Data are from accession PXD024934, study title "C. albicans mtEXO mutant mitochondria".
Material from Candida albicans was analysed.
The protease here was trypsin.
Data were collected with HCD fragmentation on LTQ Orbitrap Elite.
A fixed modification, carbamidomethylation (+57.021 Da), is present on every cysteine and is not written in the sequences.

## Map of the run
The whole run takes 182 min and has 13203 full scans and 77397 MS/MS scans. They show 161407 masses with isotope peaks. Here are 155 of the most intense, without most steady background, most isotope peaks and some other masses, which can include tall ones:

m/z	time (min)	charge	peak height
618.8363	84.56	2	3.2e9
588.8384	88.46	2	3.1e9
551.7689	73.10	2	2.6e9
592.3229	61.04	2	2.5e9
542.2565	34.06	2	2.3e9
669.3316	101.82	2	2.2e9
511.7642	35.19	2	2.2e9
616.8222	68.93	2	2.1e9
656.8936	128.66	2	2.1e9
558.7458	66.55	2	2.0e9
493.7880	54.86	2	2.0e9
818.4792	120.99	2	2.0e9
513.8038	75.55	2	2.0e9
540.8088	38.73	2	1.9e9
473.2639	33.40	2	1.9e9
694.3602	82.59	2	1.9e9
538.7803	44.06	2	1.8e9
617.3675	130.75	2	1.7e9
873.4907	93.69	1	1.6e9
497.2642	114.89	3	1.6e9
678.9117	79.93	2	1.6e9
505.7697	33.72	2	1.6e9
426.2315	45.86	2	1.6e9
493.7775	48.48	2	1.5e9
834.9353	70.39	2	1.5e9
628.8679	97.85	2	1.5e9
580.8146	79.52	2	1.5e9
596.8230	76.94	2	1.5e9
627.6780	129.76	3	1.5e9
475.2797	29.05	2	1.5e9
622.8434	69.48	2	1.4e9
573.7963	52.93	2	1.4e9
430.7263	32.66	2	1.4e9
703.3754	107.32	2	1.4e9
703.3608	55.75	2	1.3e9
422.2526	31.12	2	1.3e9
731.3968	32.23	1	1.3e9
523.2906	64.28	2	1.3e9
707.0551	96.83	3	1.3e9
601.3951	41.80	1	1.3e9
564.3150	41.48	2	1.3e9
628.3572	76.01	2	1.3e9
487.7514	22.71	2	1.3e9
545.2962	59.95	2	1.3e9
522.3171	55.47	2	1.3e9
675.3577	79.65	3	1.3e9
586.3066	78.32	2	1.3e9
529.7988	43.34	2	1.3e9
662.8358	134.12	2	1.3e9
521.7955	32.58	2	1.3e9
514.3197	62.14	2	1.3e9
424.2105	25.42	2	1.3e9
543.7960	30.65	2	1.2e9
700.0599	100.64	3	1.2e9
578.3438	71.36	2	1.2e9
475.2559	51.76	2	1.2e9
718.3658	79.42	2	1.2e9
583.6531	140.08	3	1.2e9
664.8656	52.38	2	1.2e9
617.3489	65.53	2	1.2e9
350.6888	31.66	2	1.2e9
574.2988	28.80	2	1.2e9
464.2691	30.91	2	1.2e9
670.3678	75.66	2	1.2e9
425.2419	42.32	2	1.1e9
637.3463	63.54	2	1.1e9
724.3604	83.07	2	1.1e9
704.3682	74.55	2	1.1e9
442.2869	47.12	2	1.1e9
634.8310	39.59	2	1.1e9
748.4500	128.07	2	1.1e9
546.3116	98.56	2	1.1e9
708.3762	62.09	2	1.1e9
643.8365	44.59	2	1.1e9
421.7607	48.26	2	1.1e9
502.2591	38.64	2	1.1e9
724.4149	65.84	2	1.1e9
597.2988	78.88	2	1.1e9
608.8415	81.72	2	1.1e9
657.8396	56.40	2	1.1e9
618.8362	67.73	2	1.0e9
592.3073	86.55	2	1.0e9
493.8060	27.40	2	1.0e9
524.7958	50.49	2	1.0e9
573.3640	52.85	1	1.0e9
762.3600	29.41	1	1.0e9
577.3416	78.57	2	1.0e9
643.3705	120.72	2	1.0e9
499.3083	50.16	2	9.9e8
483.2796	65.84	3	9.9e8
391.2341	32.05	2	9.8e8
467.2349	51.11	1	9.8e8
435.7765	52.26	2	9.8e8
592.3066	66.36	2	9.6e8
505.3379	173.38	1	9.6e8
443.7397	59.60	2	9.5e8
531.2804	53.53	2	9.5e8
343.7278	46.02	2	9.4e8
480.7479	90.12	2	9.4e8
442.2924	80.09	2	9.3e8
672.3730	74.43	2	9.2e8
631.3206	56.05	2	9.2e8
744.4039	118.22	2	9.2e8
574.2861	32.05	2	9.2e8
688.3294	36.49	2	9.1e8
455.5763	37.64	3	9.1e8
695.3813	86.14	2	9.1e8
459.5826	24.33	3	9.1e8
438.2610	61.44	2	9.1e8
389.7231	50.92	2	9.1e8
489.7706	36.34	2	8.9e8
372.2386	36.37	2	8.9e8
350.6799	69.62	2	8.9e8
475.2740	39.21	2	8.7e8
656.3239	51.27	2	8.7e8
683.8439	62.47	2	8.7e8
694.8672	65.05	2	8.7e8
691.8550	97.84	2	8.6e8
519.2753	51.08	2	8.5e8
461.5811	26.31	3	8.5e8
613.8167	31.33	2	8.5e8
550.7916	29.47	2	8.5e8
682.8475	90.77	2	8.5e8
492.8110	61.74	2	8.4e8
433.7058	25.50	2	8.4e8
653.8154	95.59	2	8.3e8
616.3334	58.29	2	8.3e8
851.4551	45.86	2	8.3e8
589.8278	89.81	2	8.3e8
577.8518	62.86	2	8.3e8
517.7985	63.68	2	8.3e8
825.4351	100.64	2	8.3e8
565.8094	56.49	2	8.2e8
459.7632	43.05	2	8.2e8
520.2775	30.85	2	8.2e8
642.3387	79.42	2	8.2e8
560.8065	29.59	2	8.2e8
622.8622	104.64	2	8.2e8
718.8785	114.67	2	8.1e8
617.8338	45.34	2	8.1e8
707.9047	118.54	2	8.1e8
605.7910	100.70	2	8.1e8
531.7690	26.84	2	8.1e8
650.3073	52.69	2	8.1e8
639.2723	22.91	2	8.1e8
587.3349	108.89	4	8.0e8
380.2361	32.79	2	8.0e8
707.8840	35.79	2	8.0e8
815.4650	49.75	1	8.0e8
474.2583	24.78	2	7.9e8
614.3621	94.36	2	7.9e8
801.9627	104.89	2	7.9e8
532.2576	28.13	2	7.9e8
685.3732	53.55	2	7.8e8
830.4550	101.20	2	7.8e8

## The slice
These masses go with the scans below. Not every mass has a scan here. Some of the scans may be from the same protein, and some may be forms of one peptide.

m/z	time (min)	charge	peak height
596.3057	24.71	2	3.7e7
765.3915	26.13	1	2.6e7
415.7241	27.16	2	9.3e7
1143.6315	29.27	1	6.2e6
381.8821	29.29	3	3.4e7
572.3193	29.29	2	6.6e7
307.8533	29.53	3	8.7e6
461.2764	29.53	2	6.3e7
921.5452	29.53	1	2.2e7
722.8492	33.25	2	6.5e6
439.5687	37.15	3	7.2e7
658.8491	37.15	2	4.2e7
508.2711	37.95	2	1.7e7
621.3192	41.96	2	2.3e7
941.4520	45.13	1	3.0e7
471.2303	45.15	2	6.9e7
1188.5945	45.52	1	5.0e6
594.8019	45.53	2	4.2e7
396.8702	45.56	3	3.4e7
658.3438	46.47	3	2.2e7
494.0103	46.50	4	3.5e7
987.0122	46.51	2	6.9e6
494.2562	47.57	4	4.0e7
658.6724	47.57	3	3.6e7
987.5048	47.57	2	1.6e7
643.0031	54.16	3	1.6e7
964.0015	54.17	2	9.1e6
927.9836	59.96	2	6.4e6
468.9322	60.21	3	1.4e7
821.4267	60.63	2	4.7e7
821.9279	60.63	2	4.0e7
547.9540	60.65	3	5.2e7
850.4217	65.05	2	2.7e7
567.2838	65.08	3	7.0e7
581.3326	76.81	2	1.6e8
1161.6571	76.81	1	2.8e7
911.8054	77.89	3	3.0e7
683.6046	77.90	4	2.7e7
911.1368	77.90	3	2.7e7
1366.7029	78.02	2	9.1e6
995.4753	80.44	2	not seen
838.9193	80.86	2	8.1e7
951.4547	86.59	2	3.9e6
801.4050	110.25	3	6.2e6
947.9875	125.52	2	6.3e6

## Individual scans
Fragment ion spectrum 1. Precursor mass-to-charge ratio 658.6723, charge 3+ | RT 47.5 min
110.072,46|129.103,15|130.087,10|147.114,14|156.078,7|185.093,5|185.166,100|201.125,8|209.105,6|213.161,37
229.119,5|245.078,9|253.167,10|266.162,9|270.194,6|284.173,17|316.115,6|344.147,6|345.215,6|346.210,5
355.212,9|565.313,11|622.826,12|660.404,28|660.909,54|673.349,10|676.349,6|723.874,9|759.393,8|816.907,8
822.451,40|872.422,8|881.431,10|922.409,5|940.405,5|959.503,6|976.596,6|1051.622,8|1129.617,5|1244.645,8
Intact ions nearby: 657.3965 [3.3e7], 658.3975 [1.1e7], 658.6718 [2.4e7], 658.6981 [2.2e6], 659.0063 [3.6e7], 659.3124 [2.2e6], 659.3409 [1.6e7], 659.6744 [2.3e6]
Peak labels:
mz,ion
147.11,y1 +K
284.17,y2 +H
355.21,y3 +A
822.45,y7
959.50,y8 +H
1129.62,y10 +GL
565.31,y10^2+
1244.65,y11 +N[+0.9840]
622.83,y11^2+
673.35,y12^2+ +T
723.87,y13^2+ +T
759.39,y14^2+ +A
816.91,y15^2+ +D
881.43,y16^2+ +E
213.16,b2 +IV
129.10,y1-H2O
130.09,y1-NH3
266.16,y2-H2O
872.42,y16-H2O^2+
185.17,a2
201.13,VE-CO internal
209.11,AH internal
229.12,VE internal
245.08,ED internal
316.12,EDA internal
344.15,VED internal
676.35,PQEIAH internal
110.07,imm H
Proposed sequence: IVEDATTN[+0.9840]GLHPQEIAHK 0.99
Source protein: Eukaryotic mitochondrial regulator family protein (FOB64_005125, A0A8H6BVC1)

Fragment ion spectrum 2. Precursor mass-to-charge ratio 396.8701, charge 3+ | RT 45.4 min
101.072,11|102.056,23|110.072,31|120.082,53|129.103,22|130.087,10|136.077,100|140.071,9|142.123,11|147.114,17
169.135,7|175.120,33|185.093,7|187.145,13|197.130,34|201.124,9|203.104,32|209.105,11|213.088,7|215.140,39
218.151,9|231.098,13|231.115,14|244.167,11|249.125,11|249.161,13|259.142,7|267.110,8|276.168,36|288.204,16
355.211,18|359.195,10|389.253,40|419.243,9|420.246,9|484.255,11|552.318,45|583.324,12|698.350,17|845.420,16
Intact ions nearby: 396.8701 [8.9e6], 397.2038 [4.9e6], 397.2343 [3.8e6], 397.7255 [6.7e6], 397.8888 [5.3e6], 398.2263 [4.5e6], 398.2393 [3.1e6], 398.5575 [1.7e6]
Peak labels:
mz,ion
147.11,y1 +K
218.15,y2 +A
355.21,y3 +H
484.26,y4 +E
583.32,y5 +V
698.35,y6 +D
845.42,y7 +F
215.14,b2 +LT
129.10,y1-H2O
130.09,y1-NH3
201.12,y2-NH3
197.13,b2-H2O
187.15,a2
102.06,imm E
110.07,imm H
120.08,imm F
Proposed sequence: LTEFDVEHAK 0.99
Source protein: Eukaryotic mitochondrial regulator family protein (FOB64_005125, A0A8H6BVC1)

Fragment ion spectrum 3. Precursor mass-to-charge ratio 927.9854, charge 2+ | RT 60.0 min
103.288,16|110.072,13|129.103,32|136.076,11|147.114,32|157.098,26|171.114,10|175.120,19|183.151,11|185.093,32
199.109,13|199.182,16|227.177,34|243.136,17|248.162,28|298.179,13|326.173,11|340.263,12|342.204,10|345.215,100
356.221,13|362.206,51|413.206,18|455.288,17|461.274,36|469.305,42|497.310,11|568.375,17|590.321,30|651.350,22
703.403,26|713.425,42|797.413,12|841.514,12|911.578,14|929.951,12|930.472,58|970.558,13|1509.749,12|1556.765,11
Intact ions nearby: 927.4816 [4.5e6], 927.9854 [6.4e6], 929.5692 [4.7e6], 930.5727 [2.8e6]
Peak labels:
mz,ion
147.11,y1 +K
248.16,y2 +T
345.22,y3 +P
713.43,y7
841.51,y8 +K
970.56,y9 +E
185.09,b2 +SP
298.18,b3 +I
413.21,b4 +D
1509.75,b14
129.10,y1-H2O
157.10,a2
326.17,PID internal
Proposed sequence: SPIDEDNLEKPGTIPTK picked at isotope +1 0.99
Source protein: Alternative oxidase 1, mitochondrial (AOX1, O93853)

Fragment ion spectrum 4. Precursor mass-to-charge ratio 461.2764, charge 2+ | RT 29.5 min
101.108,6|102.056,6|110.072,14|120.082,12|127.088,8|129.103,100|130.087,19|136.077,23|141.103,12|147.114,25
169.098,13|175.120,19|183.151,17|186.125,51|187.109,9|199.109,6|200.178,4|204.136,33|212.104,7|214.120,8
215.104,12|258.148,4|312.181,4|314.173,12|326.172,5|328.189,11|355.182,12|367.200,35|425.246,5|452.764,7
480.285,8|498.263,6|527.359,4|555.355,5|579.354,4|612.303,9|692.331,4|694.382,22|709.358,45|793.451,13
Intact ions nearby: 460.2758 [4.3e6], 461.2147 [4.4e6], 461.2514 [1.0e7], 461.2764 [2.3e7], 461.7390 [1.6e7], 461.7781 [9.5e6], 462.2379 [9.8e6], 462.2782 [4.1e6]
Peak labels:
mz,ion
147.11,y1 +K
204.14,y2 +G
367.20,y3 +Y
480.29,y4 +I
579.35,y5 +V
694.38,y6 +D
793.45,y7 +V
555.36,b5
129.10,y1-H2O
130.09,y1-NH3
186.13,y2-H2O
187.11,y2-NH3
326.17,b3-NH3
425.25,b4-NH3
101.11,a1
200.18,a2
527.36,a5
452.76,prec-NH3^2+
314.17,VDV internal
328.19,DVI internal
136.08,imm Y
Proposed sequence: KVDVIYGK 0.99
Source protein: Eukaryotic mitochondrial regulator family protein (FOB64_005125, A0A8H6BVC1)

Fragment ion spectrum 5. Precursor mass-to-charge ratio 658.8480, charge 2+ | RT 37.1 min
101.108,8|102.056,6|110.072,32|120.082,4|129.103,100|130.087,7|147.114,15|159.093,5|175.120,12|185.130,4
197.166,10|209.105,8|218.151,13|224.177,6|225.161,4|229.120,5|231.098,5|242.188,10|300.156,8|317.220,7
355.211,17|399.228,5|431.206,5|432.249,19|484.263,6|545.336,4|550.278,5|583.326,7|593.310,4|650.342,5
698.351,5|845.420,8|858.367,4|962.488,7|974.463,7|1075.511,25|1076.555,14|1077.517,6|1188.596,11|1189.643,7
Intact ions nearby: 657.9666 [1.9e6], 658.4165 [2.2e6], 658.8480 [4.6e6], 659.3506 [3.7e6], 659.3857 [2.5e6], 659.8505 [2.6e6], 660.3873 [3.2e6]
Compared with scan 2, this peptide measures about 128.09 Da heavier. The peaks in common include scan 2's y1, y2, y3, y5, y6 and y7.
Peak labels:
mz,ion
147.11,y1 +K
218.15,y2 +A
355.21,y3 +H
583.33,y5 +VE
698.35,y6 +D
845.42,y7 +F
974.46,y8 +E
1075.51,y9 +T
1188.60,y10 +L
242.19,b2 +KL
962.49,b8
550.28,b9^2+ +H
129.10,y1-H2O
130.09,y1-NH3
224.18,b2-H2O
225.16,b2-NH3
101.11,a1
650.34,prec-NH3^2+
209.11,HA internal
229.12,VE internal
231.10,TE internal
102.06,imm E
110.07,imm H
120.08,imm F
Proposed sequence: KLTEFDVEHAK 0.99
Source protein: Eukaryotic mitochondrial regulator family protein (FOB64_005125, A0A8H6BVC1)

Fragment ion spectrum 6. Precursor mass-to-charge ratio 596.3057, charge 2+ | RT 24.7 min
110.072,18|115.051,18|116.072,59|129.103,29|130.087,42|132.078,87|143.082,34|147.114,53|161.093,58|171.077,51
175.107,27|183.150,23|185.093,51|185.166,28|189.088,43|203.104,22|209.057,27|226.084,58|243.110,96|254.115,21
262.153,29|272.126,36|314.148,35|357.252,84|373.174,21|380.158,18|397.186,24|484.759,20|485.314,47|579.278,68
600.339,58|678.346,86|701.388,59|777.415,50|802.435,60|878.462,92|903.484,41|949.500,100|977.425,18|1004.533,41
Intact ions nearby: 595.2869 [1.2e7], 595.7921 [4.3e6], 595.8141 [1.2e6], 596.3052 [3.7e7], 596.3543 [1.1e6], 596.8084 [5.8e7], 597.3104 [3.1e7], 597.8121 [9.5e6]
Peak labels:
mz,ion
262.15,y2 +SR
579.28,y5 +STE
678.35,y6 +V
777.42,y7 +V
878.46,y8 +T
949.50,y9 +A
243.11,b2 +NQ
314.15,b3 +A
226.08,b2-NH3
397.19,b4-H2O
Proposed sequence: NQATVVSTESR 0.99
Source protein: Eukaryotic mitochondrial regulator family protein (FOB64_005125, A0A8H6BVC1)

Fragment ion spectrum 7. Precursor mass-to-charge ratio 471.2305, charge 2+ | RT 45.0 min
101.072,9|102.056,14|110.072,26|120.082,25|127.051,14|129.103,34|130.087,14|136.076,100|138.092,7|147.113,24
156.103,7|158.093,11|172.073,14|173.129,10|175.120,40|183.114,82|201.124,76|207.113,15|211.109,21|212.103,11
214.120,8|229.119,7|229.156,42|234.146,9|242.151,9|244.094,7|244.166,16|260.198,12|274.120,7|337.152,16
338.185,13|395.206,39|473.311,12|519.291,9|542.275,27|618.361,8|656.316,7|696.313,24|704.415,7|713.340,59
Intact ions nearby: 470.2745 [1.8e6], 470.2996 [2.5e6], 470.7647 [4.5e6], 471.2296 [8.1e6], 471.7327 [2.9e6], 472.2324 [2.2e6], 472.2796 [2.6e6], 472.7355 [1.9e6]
Peak labels:
mz,ion
175.12,y1 +R
338.19,y2 +Y
395.21,y3 +G
542.28,y4 +F
656.32,y5 +N
713.34,y6 +G
229.12,b2 +EV
158.09,y1-NH3
696.31,y6-NH3
211.11,b2-H2O
102.06,a1
201.12,a2
172.07,GN internal
120.08,imm F
136.08,imm Y
Proposed sequence: EVGNFGYR 0.99
Source protein: Eukaryotic mitochondrial regulator family protein (FOB64_005125, A0A8H6BVC1)

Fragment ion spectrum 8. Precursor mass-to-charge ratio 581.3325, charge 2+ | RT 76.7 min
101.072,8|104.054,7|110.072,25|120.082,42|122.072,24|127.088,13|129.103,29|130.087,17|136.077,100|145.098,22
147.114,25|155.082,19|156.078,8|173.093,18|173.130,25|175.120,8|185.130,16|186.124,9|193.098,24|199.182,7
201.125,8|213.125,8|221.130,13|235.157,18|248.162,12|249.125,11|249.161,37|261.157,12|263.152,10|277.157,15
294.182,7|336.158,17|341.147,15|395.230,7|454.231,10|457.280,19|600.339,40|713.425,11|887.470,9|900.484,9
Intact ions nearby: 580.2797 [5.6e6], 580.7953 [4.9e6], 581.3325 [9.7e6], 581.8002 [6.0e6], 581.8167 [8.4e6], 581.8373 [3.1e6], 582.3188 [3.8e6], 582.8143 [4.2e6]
Peak labels:
mz,ion
147.11,y1 +K
600.34,y5
713.43,y6 +I
173.09,b2 +TA
336.16,b3 +Y
129.10,y1-H2O
130.09,y1-NH3
155.08,b2-H2O
145.10,a2
341.15,PEN internal
454.23,IPEN internal
136.08,imm Y
Proposed sequence: TAYLIPENIK 0.99
Source protein: Eukaryotic mitochondrial regulator family protein (FOB64_005125, A0A8H6BVC1)

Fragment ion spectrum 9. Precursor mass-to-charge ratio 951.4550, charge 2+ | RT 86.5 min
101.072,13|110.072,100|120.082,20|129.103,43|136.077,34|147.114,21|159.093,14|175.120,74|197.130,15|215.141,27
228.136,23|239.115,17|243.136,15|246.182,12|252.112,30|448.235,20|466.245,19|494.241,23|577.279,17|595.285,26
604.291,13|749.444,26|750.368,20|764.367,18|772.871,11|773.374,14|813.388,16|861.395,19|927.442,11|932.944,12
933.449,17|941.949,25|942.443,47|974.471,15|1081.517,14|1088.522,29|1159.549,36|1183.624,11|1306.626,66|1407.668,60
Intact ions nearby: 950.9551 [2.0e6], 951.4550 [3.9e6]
Peak labels:
mz,ion
175.12,y1 +R
604.29,y4 +WQD
861.40,y6 +EQ
974.47,y7 +L
1088.52,y8 +N
1159.55,y9 +A
1306.63,y10 +F
1407.67,y11 +T
772.87,y12^2+ +H
243.14,b2 +EI
494.24,b4 +NH
595.29,b5 +T
813.39,b7 +FA
927.44,b8 +N
764.37,y12-NH3^2+
577.28,b5-H2O
215.14,a2
466.25,a4
941.95,prec-H2O^2+
942.44,prec-NH3^2+
228.14,IN internal
239.12,HT internal
252.11,NH internal
101.07,imm Q
110.07,imm H
120.08,imm F
159.09,imm W
773.37,y12^2+ isotope
Proposed sequence: EINHTFANLEQWQDR picked at isotope +1 0.99
Source protein: Alternative oxidase 1, mitochondrial (AOX1, O93853)

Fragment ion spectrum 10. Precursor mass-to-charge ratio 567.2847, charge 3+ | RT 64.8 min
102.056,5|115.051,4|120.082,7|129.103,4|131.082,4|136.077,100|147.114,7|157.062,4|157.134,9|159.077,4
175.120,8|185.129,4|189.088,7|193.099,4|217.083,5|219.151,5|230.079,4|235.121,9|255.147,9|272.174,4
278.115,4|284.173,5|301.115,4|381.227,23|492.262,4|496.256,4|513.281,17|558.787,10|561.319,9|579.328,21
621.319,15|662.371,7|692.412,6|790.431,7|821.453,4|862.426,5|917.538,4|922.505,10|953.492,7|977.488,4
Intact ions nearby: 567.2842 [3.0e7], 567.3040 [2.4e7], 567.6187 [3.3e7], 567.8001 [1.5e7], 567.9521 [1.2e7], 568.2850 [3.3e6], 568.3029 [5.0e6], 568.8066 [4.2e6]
Peak labels:
mz,ion
147.11,y1 +K
284.17,y2 +H
381.23,y3 +P
579.33,y5 +PT
692.41,y6 +I
821.45,y7 +E
922.51,y8 +T
115.05,b2 +GG
278.12,b3 +Y
129.10,y1-H2O
561.32,y5-H2O
131.08,SA-CO internal
159.08,SA internal
230.08,DN internal
235.12,PH internal
301.12,ADN internal
102.06,imm E
136.08,imm Y
Proposed sequence: GGYSADNLTEIPTPHK 0.99
Source protein: Eukaryotic mitochondrial regulator family protein (FOB64_005125, A0A8H6BVC1)
Likely also present: RGALDWYPR/2 at m/z 567.30, with y1 175.12, y2 272.17, b5 513.28, y4 621.32, b7 862.43, y8 977.49

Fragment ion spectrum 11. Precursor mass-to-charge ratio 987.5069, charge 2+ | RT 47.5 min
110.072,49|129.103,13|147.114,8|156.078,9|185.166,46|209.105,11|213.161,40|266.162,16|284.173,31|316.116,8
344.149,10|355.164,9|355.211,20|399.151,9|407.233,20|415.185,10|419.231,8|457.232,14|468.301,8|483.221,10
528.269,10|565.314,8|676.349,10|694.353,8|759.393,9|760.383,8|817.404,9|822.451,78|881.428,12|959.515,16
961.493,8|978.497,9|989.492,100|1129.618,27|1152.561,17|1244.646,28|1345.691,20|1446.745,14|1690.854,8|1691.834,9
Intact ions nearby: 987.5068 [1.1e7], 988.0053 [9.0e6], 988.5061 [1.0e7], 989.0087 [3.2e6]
The same neutral mass as scan 1, at another charge and at about the same time. Shared peaks include scan 1's y3, y7, y8, y10, y10^2+, y11, y14^2+ and y16^2+.
Peak labels:
mz,ion
147.11,y1 +K
284.17,y2 +H
355.21,y3 +A
822.45,y7
959.52,y8 +H
1129.62,y10 +GL
565.31,y10^2+
1244.65,y11 +N[+0.9840]
1345.69,y12 +T
1446.75,y13 +T
759.39,y14^2+ +A
881.43,y16^2+ +ED
213.16,b2 +IV
457.23,b4 +ED
528.27,b5 +A
1152.56,b11
129.10,y1-H2O
266.16,y2-H2O
185.17,a2
978.50,prec-H2O^2+
209.11,AH internal
316.12,EDA internal
344.15,VED internal
355.16,PQE internal
415.19,VEDA internal
676.35,PQEIAH internal
110.07,imm H
Proposed sequence: IVEDATTN[+0.9840]GLHPQEIAHK 0.99
Source protein: Eukaryotic mitochondrial regulator family protein (FOB64_005125, A0A8H6BVC1)

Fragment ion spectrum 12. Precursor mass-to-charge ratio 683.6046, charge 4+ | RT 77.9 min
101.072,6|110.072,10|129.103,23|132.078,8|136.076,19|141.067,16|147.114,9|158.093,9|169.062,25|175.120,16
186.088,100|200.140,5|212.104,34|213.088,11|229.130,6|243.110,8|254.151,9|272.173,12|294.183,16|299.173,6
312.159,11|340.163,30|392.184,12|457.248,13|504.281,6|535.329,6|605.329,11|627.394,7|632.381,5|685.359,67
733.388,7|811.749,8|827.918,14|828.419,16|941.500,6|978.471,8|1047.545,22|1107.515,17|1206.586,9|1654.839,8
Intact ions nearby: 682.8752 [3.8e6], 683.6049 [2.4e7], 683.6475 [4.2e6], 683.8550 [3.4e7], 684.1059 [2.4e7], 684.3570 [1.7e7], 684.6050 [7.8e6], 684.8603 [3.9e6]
Peak labels:
mz,ion
175.12,y1 +R
504.28,y4 +TID
605.33,y5 +T
733.39,y6 +Q
978.47,y8 +NM
1107.52,y9 +E
1206.59,y10 +V
1654.84,y14
827.92,y14^2+
941.50,y16^2+ +VK
1047.55,y18^2+ +PD
811.75,y21^3+ +PNQ
186.09,b2 +AN
299.17,b3 +L
169.06,b2-NH3
158.09,a2
212.10,PN internal
213.09,PD internal
243.11,NQ internal
312.16,PDV internal
340.16,PNQ internal
101.07,imm Q
110.07,imm H
828.42,y14^2+ isotope
Proposed sequence: ANLPNQPDVKPLTHVENMQTTIDR 0.99
Source protein: Eukaryotic mitochondrial regulator family protein (FOB64_005125, A0A8H6BVC1)

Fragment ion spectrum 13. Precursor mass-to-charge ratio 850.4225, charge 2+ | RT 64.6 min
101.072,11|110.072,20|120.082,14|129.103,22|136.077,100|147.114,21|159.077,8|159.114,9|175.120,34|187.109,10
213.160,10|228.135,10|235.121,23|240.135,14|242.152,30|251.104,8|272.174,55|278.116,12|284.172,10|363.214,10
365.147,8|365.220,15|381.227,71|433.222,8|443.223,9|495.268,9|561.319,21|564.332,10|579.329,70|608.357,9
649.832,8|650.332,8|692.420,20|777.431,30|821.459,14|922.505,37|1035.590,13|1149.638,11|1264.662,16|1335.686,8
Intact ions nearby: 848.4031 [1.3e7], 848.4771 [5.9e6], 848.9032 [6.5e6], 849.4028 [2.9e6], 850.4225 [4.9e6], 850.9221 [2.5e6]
The same neutral mass as scan 10, in a different charge state and at about the same time. Shared peaks include scan 10's b3, y1, y2, y3, y5, y6, y7 and y8.
Peak labels:
mz,ion
147.11,y1 +K
284.17,y2 +H
381.23,y3 +P
579.33,y5 +PT
692.42,y6 +I
821.46,y7 +E
922.51,y8 +T
1035.59,y9 +L
1149.64,y10 +N
1264.66,y11 +D
278.12,b3 +GGY
365.15,b4 +S
129.10,y1-H2O
363.21,y3-H2O
561.32,y5-H2O
159.08,SA internal
228.14,NL internal
235.12,PH internal
251.10,YS internal
433.22,PTPH internal
110.07,imm H
136.08,imm Y
Proposed sequence: GGYSADNLTEIPTPHK 0.99
Source protein: Eukaryotic mitochondrial regulator family protein (FOB64_005125, A0A8H6BVC1)

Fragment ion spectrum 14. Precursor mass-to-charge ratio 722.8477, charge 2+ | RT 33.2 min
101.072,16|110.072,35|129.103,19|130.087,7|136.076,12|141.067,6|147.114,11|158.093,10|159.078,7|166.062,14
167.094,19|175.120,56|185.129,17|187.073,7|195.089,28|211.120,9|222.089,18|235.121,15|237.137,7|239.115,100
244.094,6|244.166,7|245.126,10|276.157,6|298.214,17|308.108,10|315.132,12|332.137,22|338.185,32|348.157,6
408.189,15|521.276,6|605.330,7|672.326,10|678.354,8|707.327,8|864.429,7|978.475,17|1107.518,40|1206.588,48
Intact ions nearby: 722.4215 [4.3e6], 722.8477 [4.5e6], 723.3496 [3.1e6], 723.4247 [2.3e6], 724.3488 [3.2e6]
Relative to scan 12, the neutral mass is about 1286.71 Da lighter. Recurring here: scan 12's y1, y5, y8, y9 and y10.
Peak labels:
mz,ion
175.12,y1 +R
605.33,y5
864.43,y7 +MQ
978.48,y8 +N
1107.52,y9 +E
1206.59,y10 +V
672.33,y11^2+ +H
239.12,b2 +TH
338.19,b3 +V
158.09,y1-NH3
211.12,a2
237.14,HV internal
244.09,EN internal
101.07,imm Q
110.07,imm H
Proposed sequence: THVENMQTTIDR 0.99
Source protein: Eukaryotic mitochondrial regulator family protein (FOB64_005125, A0A8H6BVC1)

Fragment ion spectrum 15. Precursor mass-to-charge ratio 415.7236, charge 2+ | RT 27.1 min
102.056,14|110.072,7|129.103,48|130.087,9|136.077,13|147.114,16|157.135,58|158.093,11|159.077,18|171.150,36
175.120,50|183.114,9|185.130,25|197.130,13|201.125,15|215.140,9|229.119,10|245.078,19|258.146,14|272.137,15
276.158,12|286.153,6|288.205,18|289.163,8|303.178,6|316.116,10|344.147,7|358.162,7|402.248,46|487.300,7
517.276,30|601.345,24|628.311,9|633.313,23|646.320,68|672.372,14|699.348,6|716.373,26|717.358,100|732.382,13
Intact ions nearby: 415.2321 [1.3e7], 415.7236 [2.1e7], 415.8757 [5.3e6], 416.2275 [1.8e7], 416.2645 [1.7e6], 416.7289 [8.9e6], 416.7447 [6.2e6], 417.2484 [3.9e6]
Peak labels:
mz,ion
175.12,y1 +R
289.16,y2 +N
402.25,y3 +L
517.28,y4 +D
646.32,y5 +E
717.36,y6 +A
185.13,b2 +IA
158.09,y1-NH3
272.14,y2-NH3
628.31,y5-H2O
699.35,y6-H2O
157.14,a2
201.13,DL-CO internal
229.12,DL internal
245.08,ED internal
316.12,AED internal
358.16,EDL internal
102.06,imm E
Proposed sequence: IAEDLNR 0.99
Source protein: Eukaryotic mitochondrial regulator family protein (FOB64_005125, A0A8H6BVC1)

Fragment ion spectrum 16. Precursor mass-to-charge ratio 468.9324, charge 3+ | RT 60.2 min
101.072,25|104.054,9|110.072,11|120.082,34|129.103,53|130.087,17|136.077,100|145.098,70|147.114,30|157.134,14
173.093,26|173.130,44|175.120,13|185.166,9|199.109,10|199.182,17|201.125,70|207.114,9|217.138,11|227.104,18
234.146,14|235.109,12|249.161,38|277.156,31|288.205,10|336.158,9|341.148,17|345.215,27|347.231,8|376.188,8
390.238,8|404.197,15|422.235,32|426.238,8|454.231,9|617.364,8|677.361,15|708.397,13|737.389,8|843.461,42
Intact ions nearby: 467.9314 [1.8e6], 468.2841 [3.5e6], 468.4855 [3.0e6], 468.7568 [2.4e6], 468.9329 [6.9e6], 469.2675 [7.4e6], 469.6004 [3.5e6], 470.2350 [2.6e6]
Relative to scan 8, this peptide measures about 243.12 Da heavier. Shared peaks include scan 8's b2, b3 and y1. Shifted by that mass: scan 8's y5 to 843.46 (y7 here).
Peak labels:
mz,ion
147.11,y1 +K
390.24,y3 +KD
617.36,y5 +NI
843.46,y7 +PE
422.24,y7^2+
173.09,b2 +TA
336.16,b3 +Y
129.10,y1-H2O
130.09,y1-NH3
145.10,a2
341.15,PEN internal
454.23,IPEN internal
136.08,imm Y
Proposed sequence: TAYLIPENIKDK 0.99
Source protein: Eukaryotic mitochondrial regulator family protein (FOB64_005125, A0A8H6BVC1)

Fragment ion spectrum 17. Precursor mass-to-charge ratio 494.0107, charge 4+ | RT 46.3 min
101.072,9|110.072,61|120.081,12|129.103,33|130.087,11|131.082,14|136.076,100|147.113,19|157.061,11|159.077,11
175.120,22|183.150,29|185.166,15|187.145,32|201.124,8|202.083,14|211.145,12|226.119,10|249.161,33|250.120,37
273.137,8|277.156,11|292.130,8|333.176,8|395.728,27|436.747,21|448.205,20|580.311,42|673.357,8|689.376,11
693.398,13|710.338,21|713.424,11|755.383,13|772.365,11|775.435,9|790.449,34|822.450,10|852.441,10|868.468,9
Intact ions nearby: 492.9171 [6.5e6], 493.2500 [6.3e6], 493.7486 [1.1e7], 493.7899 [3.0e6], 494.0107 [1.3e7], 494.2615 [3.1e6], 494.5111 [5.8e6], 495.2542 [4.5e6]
Peak labels:
mz,ion
147.11,y1 +K
822.45,y7
129.10,y1-H2O
130.09,y1-NH3
580.31,y5-NH3
185.17,a2
101.07,imm Q
110.07,imm H
Proposed sequence: IVEDATTNGLHPQEIAHK 0.60
Source protein: Eukaryotic mitochondrial regulator family protein (FOB64_005125, A0A8H6BVC1), if the peptide is right

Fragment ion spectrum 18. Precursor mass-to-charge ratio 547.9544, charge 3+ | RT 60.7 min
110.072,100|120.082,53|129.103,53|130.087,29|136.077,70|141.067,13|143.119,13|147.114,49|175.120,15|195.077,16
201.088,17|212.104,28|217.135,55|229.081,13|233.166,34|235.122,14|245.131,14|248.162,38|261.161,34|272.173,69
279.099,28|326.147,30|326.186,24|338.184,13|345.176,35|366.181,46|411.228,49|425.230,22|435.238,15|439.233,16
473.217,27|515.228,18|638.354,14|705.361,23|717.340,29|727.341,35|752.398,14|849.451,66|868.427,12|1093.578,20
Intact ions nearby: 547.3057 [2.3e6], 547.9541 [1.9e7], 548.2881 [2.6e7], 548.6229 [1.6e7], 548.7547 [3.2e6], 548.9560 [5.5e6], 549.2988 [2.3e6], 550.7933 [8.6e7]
Peak labels:
mz,ion
147.11,y1 +K
248.16,y2 +T
411.23,y3 +Y
638.35,y5 +NI
752.40,y6 +N
849.45,y7 +P
425.23,y7^2+
1093.58,y9 +PF
212.10,b2 +NP
129.10,y1-H2O
130.09,y1-NH3
195.08,b2-NH3
217.14,PF-CO internal
235.12,HP internal
245.13,PF internal
326.15,PNN internal
338.18,TVH internal
435.24,PTVH internal
439.23,PNNI internal
473.22,FPNN internal
110.07,imm H
120.08,imm F
136.08,imm Y
Proposed sequence: NPTVHPFPNNIYTK 0.99
Source protein: Eukaryotic mitochondrial regulator family protein (FOB64_005125, A0A8H6BVC1)

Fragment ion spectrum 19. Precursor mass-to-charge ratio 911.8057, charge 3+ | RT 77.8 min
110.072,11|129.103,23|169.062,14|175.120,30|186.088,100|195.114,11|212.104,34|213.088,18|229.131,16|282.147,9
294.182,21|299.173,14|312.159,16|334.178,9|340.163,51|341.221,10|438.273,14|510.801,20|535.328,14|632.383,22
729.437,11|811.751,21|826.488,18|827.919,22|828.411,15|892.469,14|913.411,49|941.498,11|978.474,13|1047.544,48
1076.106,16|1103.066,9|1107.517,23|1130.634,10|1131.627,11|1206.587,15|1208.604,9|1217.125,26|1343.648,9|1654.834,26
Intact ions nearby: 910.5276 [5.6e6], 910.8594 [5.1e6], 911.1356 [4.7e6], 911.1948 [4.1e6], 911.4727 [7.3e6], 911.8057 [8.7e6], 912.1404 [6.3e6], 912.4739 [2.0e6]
Peak labels:
mz,ion
175.12,y1 +R
978.47,y8
1107.52,y9 +E
1206.59,y10 +V
1343.65,y11 +H
1654.83,y14 +PLT
827.92,y14^2+
941.50,y16^2+ +VK
1047.54,y18^2+ +PD
1217.13,y21^2+ +PNQ
811.75,y21^3+
186.09,b2 +AN
299.17,b3 +L
1103.07,y19-NH3^2+
1208.60,y21-NH3^2+
169.06,b2-NH3
282.15,b3-NH3
212.10,PN internal
213.09,PD internal
312.16,PDV internal
340.16,PNQ internal
110.07,imm H
Proposed sequence: ANLPNQPDVKPLTHVENMQTTIDR picked at isotope +2 0.90
Source protein: Eukaryotic mitochondrial regulator family protein (FOB64_005125, A0A8H6BVC1)

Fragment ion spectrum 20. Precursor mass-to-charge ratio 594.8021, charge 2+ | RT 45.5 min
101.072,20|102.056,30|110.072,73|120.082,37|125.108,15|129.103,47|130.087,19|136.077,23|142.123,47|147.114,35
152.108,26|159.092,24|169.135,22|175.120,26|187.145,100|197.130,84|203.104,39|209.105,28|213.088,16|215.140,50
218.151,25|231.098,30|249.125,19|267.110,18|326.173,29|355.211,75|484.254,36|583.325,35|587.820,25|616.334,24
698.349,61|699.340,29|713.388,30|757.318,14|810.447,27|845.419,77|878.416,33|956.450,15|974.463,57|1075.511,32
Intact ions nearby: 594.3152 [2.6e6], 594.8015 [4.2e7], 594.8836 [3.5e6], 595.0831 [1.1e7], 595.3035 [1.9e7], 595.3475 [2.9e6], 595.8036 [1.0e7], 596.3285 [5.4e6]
Same neutral mass as scan 2, at another charge and at about the same time. The peaks in common include that scan's b2, y1, y2, y3, y4, y5, y6 and y7.
Peak labels:
mz,ion
147.11,y1 +K
218.15,y2 +A
355.21,y3 +H
484.25,y4 +E
583.33,y5 +V
698.35,y6 +D
845.42,y7 +F
974.46,y8 +E
1075.51,y9 +T
215.14,b2 +LT
129.10,y1-H2O
130.09,y1-NH3
956.45,y8-H2O
197.13,b2-H2O
326.17,b3-H2O
187.15,a2
203.10,TE-CO internal
209.11,HA internal
213.09,TE-H2O internal
231.10,TE internal
267.11,EH internal
102.06,imm E
110.07,imm H
120.08,imm F
Proposed sequence: LTEFDVEHAK 0.99
Source protein: Eukaryotic mitochondrial regulator family protein (FOB64_005125, A0A8H6BVC1)

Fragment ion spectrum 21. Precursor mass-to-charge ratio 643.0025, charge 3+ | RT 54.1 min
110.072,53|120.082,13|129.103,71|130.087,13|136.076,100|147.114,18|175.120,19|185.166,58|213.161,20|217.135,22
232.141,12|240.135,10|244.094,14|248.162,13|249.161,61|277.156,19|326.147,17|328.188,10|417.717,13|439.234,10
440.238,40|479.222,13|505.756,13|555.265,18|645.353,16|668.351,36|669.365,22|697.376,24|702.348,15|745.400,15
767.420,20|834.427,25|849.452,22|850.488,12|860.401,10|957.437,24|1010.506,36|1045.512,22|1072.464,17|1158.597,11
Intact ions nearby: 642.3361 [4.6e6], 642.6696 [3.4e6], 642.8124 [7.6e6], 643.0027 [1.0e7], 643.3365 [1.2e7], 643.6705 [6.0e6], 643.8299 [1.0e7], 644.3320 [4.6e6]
Compared with scan 18, the neutral mass is about 285.14 Da heavier. Shared peaks include scan 18's y1, y2 and y7.
Peak labels:
mz,ion
147.11,y1 +K
248.16,y2 +T
849.45,y7
834.43,b7
417.72,b7^2+
702.35,b12^2+
129.10,y1-H2O
130.09,y1-NH3
326.15,PNN internal
439.23,PNNI internal
110.07,imm H
120.08,imm F
136.08,imm Y
Proposed sequence: ERNPTVHPFPNNIYTK 0.90
Source protein: Eukaryotic mitochondrial regulator family protein (FOB64_005125, A0A8H6BVC1)

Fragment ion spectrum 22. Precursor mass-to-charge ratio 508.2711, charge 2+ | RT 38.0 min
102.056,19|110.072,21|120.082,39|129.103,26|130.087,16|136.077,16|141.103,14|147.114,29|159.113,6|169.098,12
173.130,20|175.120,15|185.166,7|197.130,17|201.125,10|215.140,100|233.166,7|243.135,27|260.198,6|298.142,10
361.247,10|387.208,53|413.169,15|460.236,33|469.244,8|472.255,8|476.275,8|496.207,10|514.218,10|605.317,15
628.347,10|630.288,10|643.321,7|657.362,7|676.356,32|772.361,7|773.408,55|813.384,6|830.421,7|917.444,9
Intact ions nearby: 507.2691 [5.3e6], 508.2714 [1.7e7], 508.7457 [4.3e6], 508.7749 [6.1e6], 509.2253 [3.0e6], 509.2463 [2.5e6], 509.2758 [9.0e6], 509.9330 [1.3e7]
Peak labels:
mz,ion
147.11,y1 +K
260.20,y2 +L
361.25,y3 +T
476.28,y4 +D
605.32,y5 +E
676.36,y6 +A
773.41,y7 +P
387.21,y7^2+
243.14,b2 +LE
129.10,y1-H2O
130.09,y1-NH3
215.14,a2
141.10,PA-CO internal
169.10,PA internal
298.14,EPA internal
413.17,PAED internal
514.22,PAEDT internal
102.06,imm E
Proposed sequence: LEPAEDTLK 0.99
Source protein: Eukaryotic mitochondrial regulator family protein (FOB64_005125, A0A8H6BVC1)

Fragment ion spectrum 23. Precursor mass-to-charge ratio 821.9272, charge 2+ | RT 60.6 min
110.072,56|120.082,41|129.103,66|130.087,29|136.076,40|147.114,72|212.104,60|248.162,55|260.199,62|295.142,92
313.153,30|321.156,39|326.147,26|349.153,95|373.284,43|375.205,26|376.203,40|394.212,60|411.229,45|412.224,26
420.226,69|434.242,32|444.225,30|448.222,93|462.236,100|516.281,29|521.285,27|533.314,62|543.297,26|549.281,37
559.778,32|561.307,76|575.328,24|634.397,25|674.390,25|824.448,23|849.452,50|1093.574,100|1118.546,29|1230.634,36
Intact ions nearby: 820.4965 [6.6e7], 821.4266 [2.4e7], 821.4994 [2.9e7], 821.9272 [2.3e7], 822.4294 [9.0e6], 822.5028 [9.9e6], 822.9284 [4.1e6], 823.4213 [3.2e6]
Peak labels:
mz,ion
147.11,y1 +K
248.16,y2 +T
411.23,y3 +Y
849.45,y7
1093.57,y9 +PF
1230.63,y10 +H
212.10,b2 +NP
313.15,b3 +T
412.22,b4 +V
549.28,b5 +H
1118.55,b10
559.78,b10^2+
129.10,y1-H2O
130.09,y1-NH3
295.14,b3-H2O
394.21,b4-H2O
521.29,a5
326.15,PNN internal
110.07,imm H
120.08,imm F
136.08,imm Y
Proposed sequence: NPTVHPFPNNIYTK picked at isotope +1 0.99
Source protein: Eukaryotic mitochondrial regulator family protein (FOB64_005125, A0A8H6BVC1)

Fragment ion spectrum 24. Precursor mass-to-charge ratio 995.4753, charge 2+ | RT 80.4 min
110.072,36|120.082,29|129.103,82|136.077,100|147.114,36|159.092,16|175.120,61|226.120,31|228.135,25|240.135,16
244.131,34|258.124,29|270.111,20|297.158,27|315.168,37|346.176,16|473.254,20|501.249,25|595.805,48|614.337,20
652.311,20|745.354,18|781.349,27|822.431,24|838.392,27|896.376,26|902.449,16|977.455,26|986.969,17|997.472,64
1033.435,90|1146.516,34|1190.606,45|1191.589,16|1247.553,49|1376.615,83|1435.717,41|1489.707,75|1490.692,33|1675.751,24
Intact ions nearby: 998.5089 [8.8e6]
Peak labels:
mz,ion
175.12,y1 +R
652.31,y5
781.35,y6 +E
896.38,y7 +D
1033.44,y8 +H
1146.52,y9 +L
1247.55,y10 +T
1376.62,y11 +E
1489.71,y12 +I
745.35,y12^2+
1675.75,y13 +W
838.39,y13^2+
244.13,b2 +DK
315.17,b3 +A
501.25,b4 +W
614.34,b5 +I
226.12,b2-H2O
297.16,b3-H2O
1191.59,b10-H2O
473.25,a4
986.97,prec-NH3^2+
258.12,AW internal
110.07,imm H
136.08,imm Y
159.09,imm W
Proposed sequence: DKAWIETLHDEAYNER 0.99
Source protein: Alternative oxidase 1, mitochondrial (AOX1, O93853)

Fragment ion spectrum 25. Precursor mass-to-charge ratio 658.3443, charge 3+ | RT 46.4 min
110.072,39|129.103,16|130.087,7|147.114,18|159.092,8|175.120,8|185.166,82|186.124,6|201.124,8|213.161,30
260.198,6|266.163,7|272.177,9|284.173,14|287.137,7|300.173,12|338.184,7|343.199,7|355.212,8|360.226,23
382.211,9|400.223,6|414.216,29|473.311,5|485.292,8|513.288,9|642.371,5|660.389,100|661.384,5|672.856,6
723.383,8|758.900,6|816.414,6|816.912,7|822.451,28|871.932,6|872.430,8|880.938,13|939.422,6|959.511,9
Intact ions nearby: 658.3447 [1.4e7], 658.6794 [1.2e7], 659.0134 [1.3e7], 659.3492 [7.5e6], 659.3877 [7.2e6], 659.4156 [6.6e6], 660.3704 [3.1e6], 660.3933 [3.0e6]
Compared with scan 1, this peptide measures about 0.98 Da lighter. Recurring here: that scan's b2, y1, y2, y3, y7 and y8. Shifted by that mass, divided by the ion's charge: that scan's y12^2+ to 672.86, y13^2+ to 723.38, y14^2+ to 758.90, y15^2+ to 816.41, y16^2+ to 880.94.
Peak labels:
mz,ion
147.11,y1 +K
284.17,y2 +H
355.21,y3 +A
822.45,y7
959.51,y8 +H
672.86,y12^2+
723.38,y13^2+ +T
758.90,y14^2+ +A
816.41,y15^2+ +D
880.94,y16^2+ +E
213.16,b2 +IV
129.10,y1-H2O
130.09,y1-NH3
266.16,y2-H2O
338.18,y3-NH3
871.93,y16-H2O^2+
872.43,y16-NH3^2+
185.17,a2
110.07,imm H
816.91,y15^2+ isotope
Proposed sequence: IVEDATTNGLHPQEIAHK 0.99
Source protein: Eukaryotic mitochondrial regulator family protein (FOB64_005125, A0A8H6BVC1)

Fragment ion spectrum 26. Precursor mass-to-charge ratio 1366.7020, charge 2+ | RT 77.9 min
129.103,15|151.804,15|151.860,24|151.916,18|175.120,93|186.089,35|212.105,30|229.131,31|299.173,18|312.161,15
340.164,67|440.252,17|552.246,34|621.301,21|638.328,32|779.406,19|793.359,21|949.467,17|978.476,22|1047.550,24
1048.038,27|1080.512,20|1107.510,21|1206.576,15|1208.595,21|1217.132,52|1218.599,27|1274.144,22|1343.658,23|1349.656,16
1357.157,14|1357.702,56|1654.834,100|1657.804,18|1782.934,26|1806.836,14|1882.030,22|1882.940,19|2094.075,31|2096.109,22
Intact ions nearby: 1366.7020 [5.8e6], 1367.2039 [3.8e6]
Peak labels:
mz,ion
175.12,y1 +R
978.48,y8
1107.51,y9 +E
1206.58,y10 +V
1343.66,y11 +H
779.41,y13^2+ +LT
1654.83,y14 +P
1782.93,y15 +K
1882.03,y16 +V
2094.08,y18 +PD
1047.55,y18^2+
1217.13,y21^2+ +PNQ
186.09,b2 +AN
299.17,b3 +L
638.33,b6 +PNQ
949.47,b9 +PDV
1208.60,y21-NH3^2+
621.30,b6-NH3
1357.70,prec-NH3^2+
212.11,PN internal
340.16,PNQ internal
440.25,PDVK internal
552.25,PNQPD internal
Proposed sequence: ANLPNQPDVKPLTHVENMQTTIDR picked at isotope +1 0.90
Source protein: Eukaryotic mitochondrial regulator family protein (FOB64_005125, A0A8H6BVC1)

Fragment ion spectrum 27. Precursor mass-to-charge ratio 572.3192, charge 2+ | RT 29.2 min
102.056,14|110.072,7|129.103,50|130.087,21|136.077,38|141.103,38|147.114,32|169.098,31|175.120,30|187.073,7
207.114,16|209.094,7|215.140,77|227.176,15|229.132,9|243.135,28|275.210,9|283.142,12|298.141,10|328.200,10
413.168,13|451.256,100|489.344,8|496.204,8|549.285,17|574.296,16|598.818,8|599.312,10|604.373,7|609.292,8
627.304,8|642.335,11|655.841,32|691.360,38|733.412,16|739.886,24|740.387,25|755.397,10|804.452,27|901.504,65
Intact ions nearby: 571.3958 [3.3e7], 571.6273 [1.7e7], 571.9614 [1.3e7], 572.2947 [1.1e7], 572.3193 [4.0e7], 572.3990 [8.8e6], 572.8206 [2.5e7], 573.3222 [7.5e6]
Compared with scan 22, the neutral mass is about 128.10 Da heavier. The peaks in common include scan 22's b2 and y1. Moved by the same mass: scan 22's y3 to 489.34 (y4 here), y4 to 604.37 (y5 here), y5 to 733.41 (y6 here), y6 to 804.45 (y7 here), y7 to 901.50 (y8 here).
Peak labels:
mz,ion
147.11,y1 +K
275.21,y2 +K
489.34,y4 +TL
604.37,y5 +D
733.41,y6 +E
804.45,y7 +A
901.50,y8 +P
451.26,y8^2+
243.14,b2 +LE
129.10,y1-H2O
130.09,y1-NH3
215.14,a2
141.10,PA-CO internal
169.10,PA internal
298.14,EPA internal
413.17,PAED internal
627.30,PAEDTL internal
102.06,imm E
Proposed sequence: LEPAEDTLKK 0.99
Source protein: Eukaryotic mitochondrial regulator family protein (FOB64_005125, A0A8H6BVC1)

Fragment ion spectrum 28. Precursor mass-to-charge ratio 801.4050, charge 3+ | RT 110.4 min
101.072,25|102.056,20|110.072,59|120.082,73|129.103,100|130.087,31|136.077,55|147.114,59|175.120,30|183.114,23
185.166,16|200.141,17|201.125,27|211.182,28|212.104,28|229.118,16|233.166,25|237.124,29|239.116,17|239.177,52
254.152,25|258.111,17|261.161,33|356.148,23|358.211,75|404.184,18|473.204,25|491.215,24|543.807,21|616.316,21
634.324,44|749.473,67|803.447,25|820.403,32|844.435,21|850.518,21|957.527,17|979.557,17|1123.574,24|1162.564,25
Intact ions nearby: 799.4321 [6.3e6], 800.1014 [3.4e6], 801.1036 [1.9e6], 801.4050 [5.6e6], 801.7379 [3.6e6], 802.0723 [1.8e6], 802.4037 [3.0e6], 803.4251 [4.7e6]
Peak labels:
mz,ion
147.11,y1 +K
634.32,y5
543.81,y9^2+
616.32,b5
844.44,b7 +ID
129.10,y1-H2O
130.09,y1-NH3
237.12,a2
101.07,imm Q
102.06,imm E
110.07,imm H
120.08,imm F
136.08,imm Y
Proposed sequence: TYTHLIDELDDPNKLPDFQK 0.90
Source protein: Alternative oxidase 1, mitochondrial (AOX1, O93853)

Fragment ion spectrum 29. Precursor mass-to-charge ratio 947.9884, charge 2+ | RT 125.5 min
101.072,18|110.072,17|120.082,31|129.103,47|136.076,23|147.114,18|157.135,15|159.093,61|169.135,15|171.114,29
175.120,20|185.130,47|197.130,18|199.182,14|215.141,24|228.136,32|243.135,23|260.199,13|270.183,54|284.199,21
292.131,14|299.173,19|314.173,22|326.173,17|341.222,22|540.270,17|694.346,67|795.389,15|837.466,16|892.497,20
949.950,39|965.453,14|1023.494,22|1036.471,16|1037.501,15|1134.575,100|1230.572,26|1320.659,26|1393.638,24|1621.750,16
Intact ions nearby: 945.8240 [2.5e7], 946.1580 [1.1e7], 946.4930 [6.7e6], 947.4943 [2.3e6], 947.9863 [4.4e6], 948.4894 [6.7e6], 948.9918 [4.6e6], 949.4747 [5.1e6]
Peak labels:
mz,ion
147.11,y1 +K
694.35,y6
795.39,y7 +T
1134.58,y10 +PEL
1320.66,y11 +W
185.13,b2 +IA
284.20,b3 +V
129.10,y1-H2O
157.14,a2
171.11,AV internal
197.13,LT-H2O internal
215.14,LT internal
228.14,VQ internal
243.14,EL internal
292.13,QY internal
299.17,AVQ internal
101.07,imm Q
120.08,imm F
136.08,imm Y
159.09,imm W
Proposed sequence: IAVQYWPELTPESSFK 0.99
Source protein: Alternative oxidase 1, mitochondrial (AOX1, O93853)

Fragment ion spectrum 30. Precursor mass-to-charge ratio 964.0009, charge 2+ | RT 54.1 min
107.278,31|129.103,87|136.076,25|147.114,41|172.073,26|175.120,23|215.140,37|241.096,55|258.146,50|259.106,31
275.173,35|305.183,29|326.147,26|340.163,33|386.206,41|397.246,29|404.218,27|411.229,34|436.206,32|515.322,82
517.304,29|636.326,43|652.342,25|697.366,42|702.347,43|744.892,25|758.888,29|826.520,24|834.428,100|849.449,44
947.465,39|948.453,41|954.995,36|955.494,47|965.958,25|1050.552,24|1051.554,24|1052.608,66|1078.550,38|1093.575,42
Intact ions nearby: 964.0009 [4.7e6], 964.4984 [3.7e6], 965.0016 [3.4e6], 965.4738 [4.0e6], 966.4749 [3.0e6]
The same neutral mass as scan 21, at another charge and at about the same time. Recurring here: that scan's b7, b12^2+, y1 and y7.
Peak labels:
mz,ion
147.11,y1 +K
411.23,y3 +YT
849.45,y7
1093.58,y9 +PF
697.37,b6
834.43,b7 +H
1078.55,b9 +PF
702.35,b12^2+ +PNN
758.89,b13^2+ +I
129.10,y1-H2O
636.33,b11-H2O^2+
1050.55,a9
955.00,prec-H2O^2+
955.49,prec-NH3^2+
326.15,PNN internal
136.08,imm Y
1051.55,a9 isotope
Proposed sequence: ERNPTVHPFPNNIYTK 0.90
Source protein: Eukaryotic mitochondrial regulator family protein (FOB64_005125, A0A8H6BVC1)

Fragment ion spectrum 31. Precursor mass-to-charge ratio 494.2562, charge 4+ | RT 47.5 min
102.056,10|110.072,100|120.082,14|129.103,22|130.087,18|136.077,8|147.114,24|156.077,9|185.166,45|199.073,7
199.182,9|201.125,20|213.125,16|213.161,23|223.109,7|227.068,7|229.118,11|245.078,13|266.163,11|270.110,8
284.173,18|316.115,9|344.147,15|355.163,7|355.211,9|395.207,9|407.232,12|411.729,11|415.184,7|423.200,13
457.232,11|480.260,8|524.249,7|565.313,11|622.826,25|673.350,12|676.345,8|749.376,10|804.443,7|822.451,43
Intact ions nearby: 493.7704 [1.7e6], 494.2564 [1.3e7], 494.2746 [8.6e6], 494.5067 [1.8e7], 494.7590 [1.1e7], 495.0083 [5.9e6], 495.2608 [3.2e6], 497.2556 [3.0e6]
The same neutral mass as scan 1, in a different charge state and at about the same time. Recurring here: that scan's b2, y1, y2, y3, y7, y10^2+, y11^2+ and y12^2+.
Peak labels:
mz,ion
147.11,y1 +K
284.17,y2 +H
355.21,y3 +A
822.45,y7
411.73,y7^2+
480.26,y8^2+ +H
565.31,y10^2+ +GL
622.83,y11^2+ +N[+0.9840]
673.35,y12^2+ +T
213.16,b2 +IV
457.23,b4 +ED
129.10,y1-H2O
130.09,y1-NH3
266.16,y2-H2O
804.44,y7-H2O
185.17,a2
201.13,VE-CO internal
227.07,ED-H2O internal
229.12,VE internal
245.08,ED internal
316.12,EDA internal
344.15,VED internal
355.16,PQE internal
415.18,VEDA internal
423.20,N[+0.9840]GLH internal
676.35,PQEIAH internal
102.06,imm E
110.07,imm H
Proposed sequence: IVEDATTN[+0.9840]GLHPQEIAHK 0.90
Source protein: Eukaryotic mitochondrial regulator family protein (FOB64_005125, A0A8H6BVC1)

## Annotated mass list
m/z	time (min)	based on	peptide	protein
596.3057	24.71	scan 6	NQATVVSTESR	Eukaryotic mitochondrial regulator family protein (A0A8H6BVC1)
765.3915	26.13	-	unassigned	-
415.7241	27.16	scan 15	IAEDLNR	Eukaryotic mitochondrial regulator family protein (A0A8H6BVC1)
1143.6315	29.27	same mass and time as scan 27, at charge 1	LEPAEDTLKK	Eukaryotic mitochondrial regulator family protein (A0A8H6BVC1)
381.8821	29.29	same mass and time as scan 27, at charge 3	LEPAEDTLKK	Eukaryotic mitochondrial regulator family protein (A0A8H6BVC1)
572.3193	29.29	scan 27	LEPAEDTLKK	Eukaryotic mitochondrial regulator family protein (A0A8H6BVC1)
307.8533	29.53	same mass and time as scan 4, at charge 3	KVDVIYGK	Eukaryotic mitochondrial regulator family protein (A0A8H6BVC1)
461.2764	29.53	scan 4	KVDVIYGK	Eukaryotic mitochondrial regulator family protein (A0A8H6BVC1)
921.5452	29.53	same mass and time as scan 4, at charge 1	KVDVIYGK	Eukaryotic mitochondrial regulator family protein (A0A8H6BVC1)
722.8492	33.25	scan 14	THVENMQTTIDR	Eukaryotic mitochondrial regulator family protein (A0A8H6BVC1)
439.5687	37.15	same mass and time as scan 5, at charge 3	KLTEFDVEHAK	Eukaryotic mitochondrial regulator family protein (A0A8H6BVC1)
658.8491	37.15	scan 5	KLTEFDVEHAK	Eukaryotic mitochondrial regulator family protein (A0A8H6BVC1)
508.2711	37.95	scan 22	LEPAEDTLK	Eukaryotic mitochondrial regulator family protein (A0A8H6BVC1)
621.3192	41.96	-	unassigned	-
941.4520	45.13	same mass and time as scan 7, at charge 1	EVGNFGYR	Eukaryotic mitochondrial regulator family protein (A0A8H6BVC1)
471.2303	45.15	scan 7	EVGNFGYR	Eukaryotic mitochondrial regulator family protein (A0A8H6BVC1)
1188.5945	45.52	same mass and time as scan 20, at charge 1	LTEFDVEHAK	Eukaryotic mitochondrial regulator family protein (A0A8H6BVC1)
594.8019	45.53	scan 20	LTEFDVEHAK	Eukaryotic mitochondrial regulator family protein (A0A8H6BVC1)
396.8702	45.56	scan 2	LTEFDVEHAK	Eukaryotic mitochondrial regulator family protein (A0A8H6BVC1)
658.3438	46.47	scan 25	IVEDATTNGLHPQEIAHK	Eukaryotic mitochondrial regulator family protein (A0A8H6BVC1)
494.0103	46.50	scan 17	IVEDATTNGLHPQEIAHK (uncertain)	Eukaryotic mitochondrial regulator family protein (A0A8H6BVC1), if the peptide is right
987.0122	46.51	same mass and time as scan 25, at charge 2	IVEDATTNGLHPQEIAHK	Eukaryotic mitochondrial regulator family protein (A0A8H6BVC1)
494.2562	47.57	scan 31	IVEDATTN[+0.9840]GLHPQEIAHK	Eukaryotic mitochondrial regulator family protein (A0A8H6BVC1)
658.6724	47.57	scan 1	IVEDATTN[+0.9840]GLHPQEIAHK	Eukaryotic mitochondrial regulator family protein (A0A8H6BVC1)
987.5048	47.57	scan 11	IVEDATTN[+0.9840]GLHPQEIAHK	Eukaryotic mitochondrial regulator family protein (A0A8H6BVC1)
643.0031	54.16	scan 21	ERNPTVHPFPNNIYTK	Eukaryotic mitochondrial regulator family protein (A0A8H6BVC1)
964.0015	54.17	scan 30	ERNPTVHPFPNNIYTK	Eukaryotic mitochondrial regulator family protein (A0A8H6BVC1)
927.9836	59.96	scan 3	SPIDEDNLEKPGTIPTK picked at isotope +1	AOX1
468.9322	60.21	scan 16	TAYLIPENIKDK	Eukaryotic mitochondrial regulator family protein (A0A8H6BVC1)
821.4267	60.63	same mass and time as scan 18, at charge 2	NPTVHPFPNNIYTK	Eukaryotic mitochondrial regulator family protein (A0A8H6BVC1)
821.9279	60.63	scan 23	NPTVHPFPNNIYTK picked at isotope +1	Eukaryotic mitochondrial regulator family protein (A0A8H6BVC1)
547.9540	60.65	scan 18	NPTVHPFPNNIYTK	Eukaryotic mitochondrial regulator family protein (A0A8H6BVC1)
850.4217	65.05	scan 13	GGYSADNLTEIPTPHK	Eukaryotic mitochondrial regulator family protein (A0A8H6BVC1)
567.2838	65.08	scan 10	GGYSADNLTEIPTPHK	Eukaryotic mitochondrial regulator family protein (A0A8H6BVC1)
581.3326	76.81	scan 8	TAYLIPENIK	Eukaryotic mitochondrial regulator family protein (A0A8H6BVC1)
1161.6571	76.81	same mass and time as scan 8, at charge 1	TAYLIPENIK	Eukaryotic mitochondrial regulator family protein (A0A8H6BVC1)
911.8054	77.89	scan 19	ANLPNQPDVKPLTHVENMQTTIDR picked at isotope +2	Eukaryotic mitochondrial regulator family protein (A0A8H6BVC1)
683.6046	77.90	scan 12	ANLPNQPDVKPLTHVENMQTTIDR	Eukaryotic mitochondrial regulator family protein (A0A8H6BVC1)
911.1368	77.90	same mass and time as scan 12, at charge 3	ANLPNQPDVKPLTHVENMQTTIDR	Eukaryotic mitochondrial regulator family protein (A0A8H6BVC1)
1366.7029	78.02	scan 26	ANLPNQPDVKPLTHVENMQTTIDR picked at isotope +1	Eukaryotic mitochondrial regulator family protein (A0A8H6BVC1)
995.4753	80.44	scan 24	DKAWIETLHDEAYNER	AOX1
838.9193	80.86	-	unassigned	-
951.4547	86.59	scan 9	EINHTFANLEQWQDR picked at isotope +1	AOX1
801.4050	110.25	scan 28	TYTHLIDELDDPNKLPDFQK	AOX1
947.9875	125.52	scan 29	IAVQYWPELTPESSFK	AOX1

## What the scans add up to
- Scans 1, 2, 4, 5, 6, 7, 8, 10, 11, 12, 13, 14, 15, 16, 18, 19, 20, 21, 22, 23, 25, 26, 27, 30 and 31: 16 peptides of Eukaryotic mitochondrial regulator family protein (FOB64_005125, A0A8H6BVC1). These scans cover residues 94-139, 166-172, 186-201, 227-246, 256-263, 278-285, 443-466 and 488-498 of its 533 residues. Scan 17 may belong here too.
- Scans 3, 9, 24, 28 and 29: 5 peptides of Alternative oxidase 1, mitochondrial (AOX1, O93853). These scans cover residues 58-74, 205-220, 276-295, 301-316 and 331-345 of its 379 residues.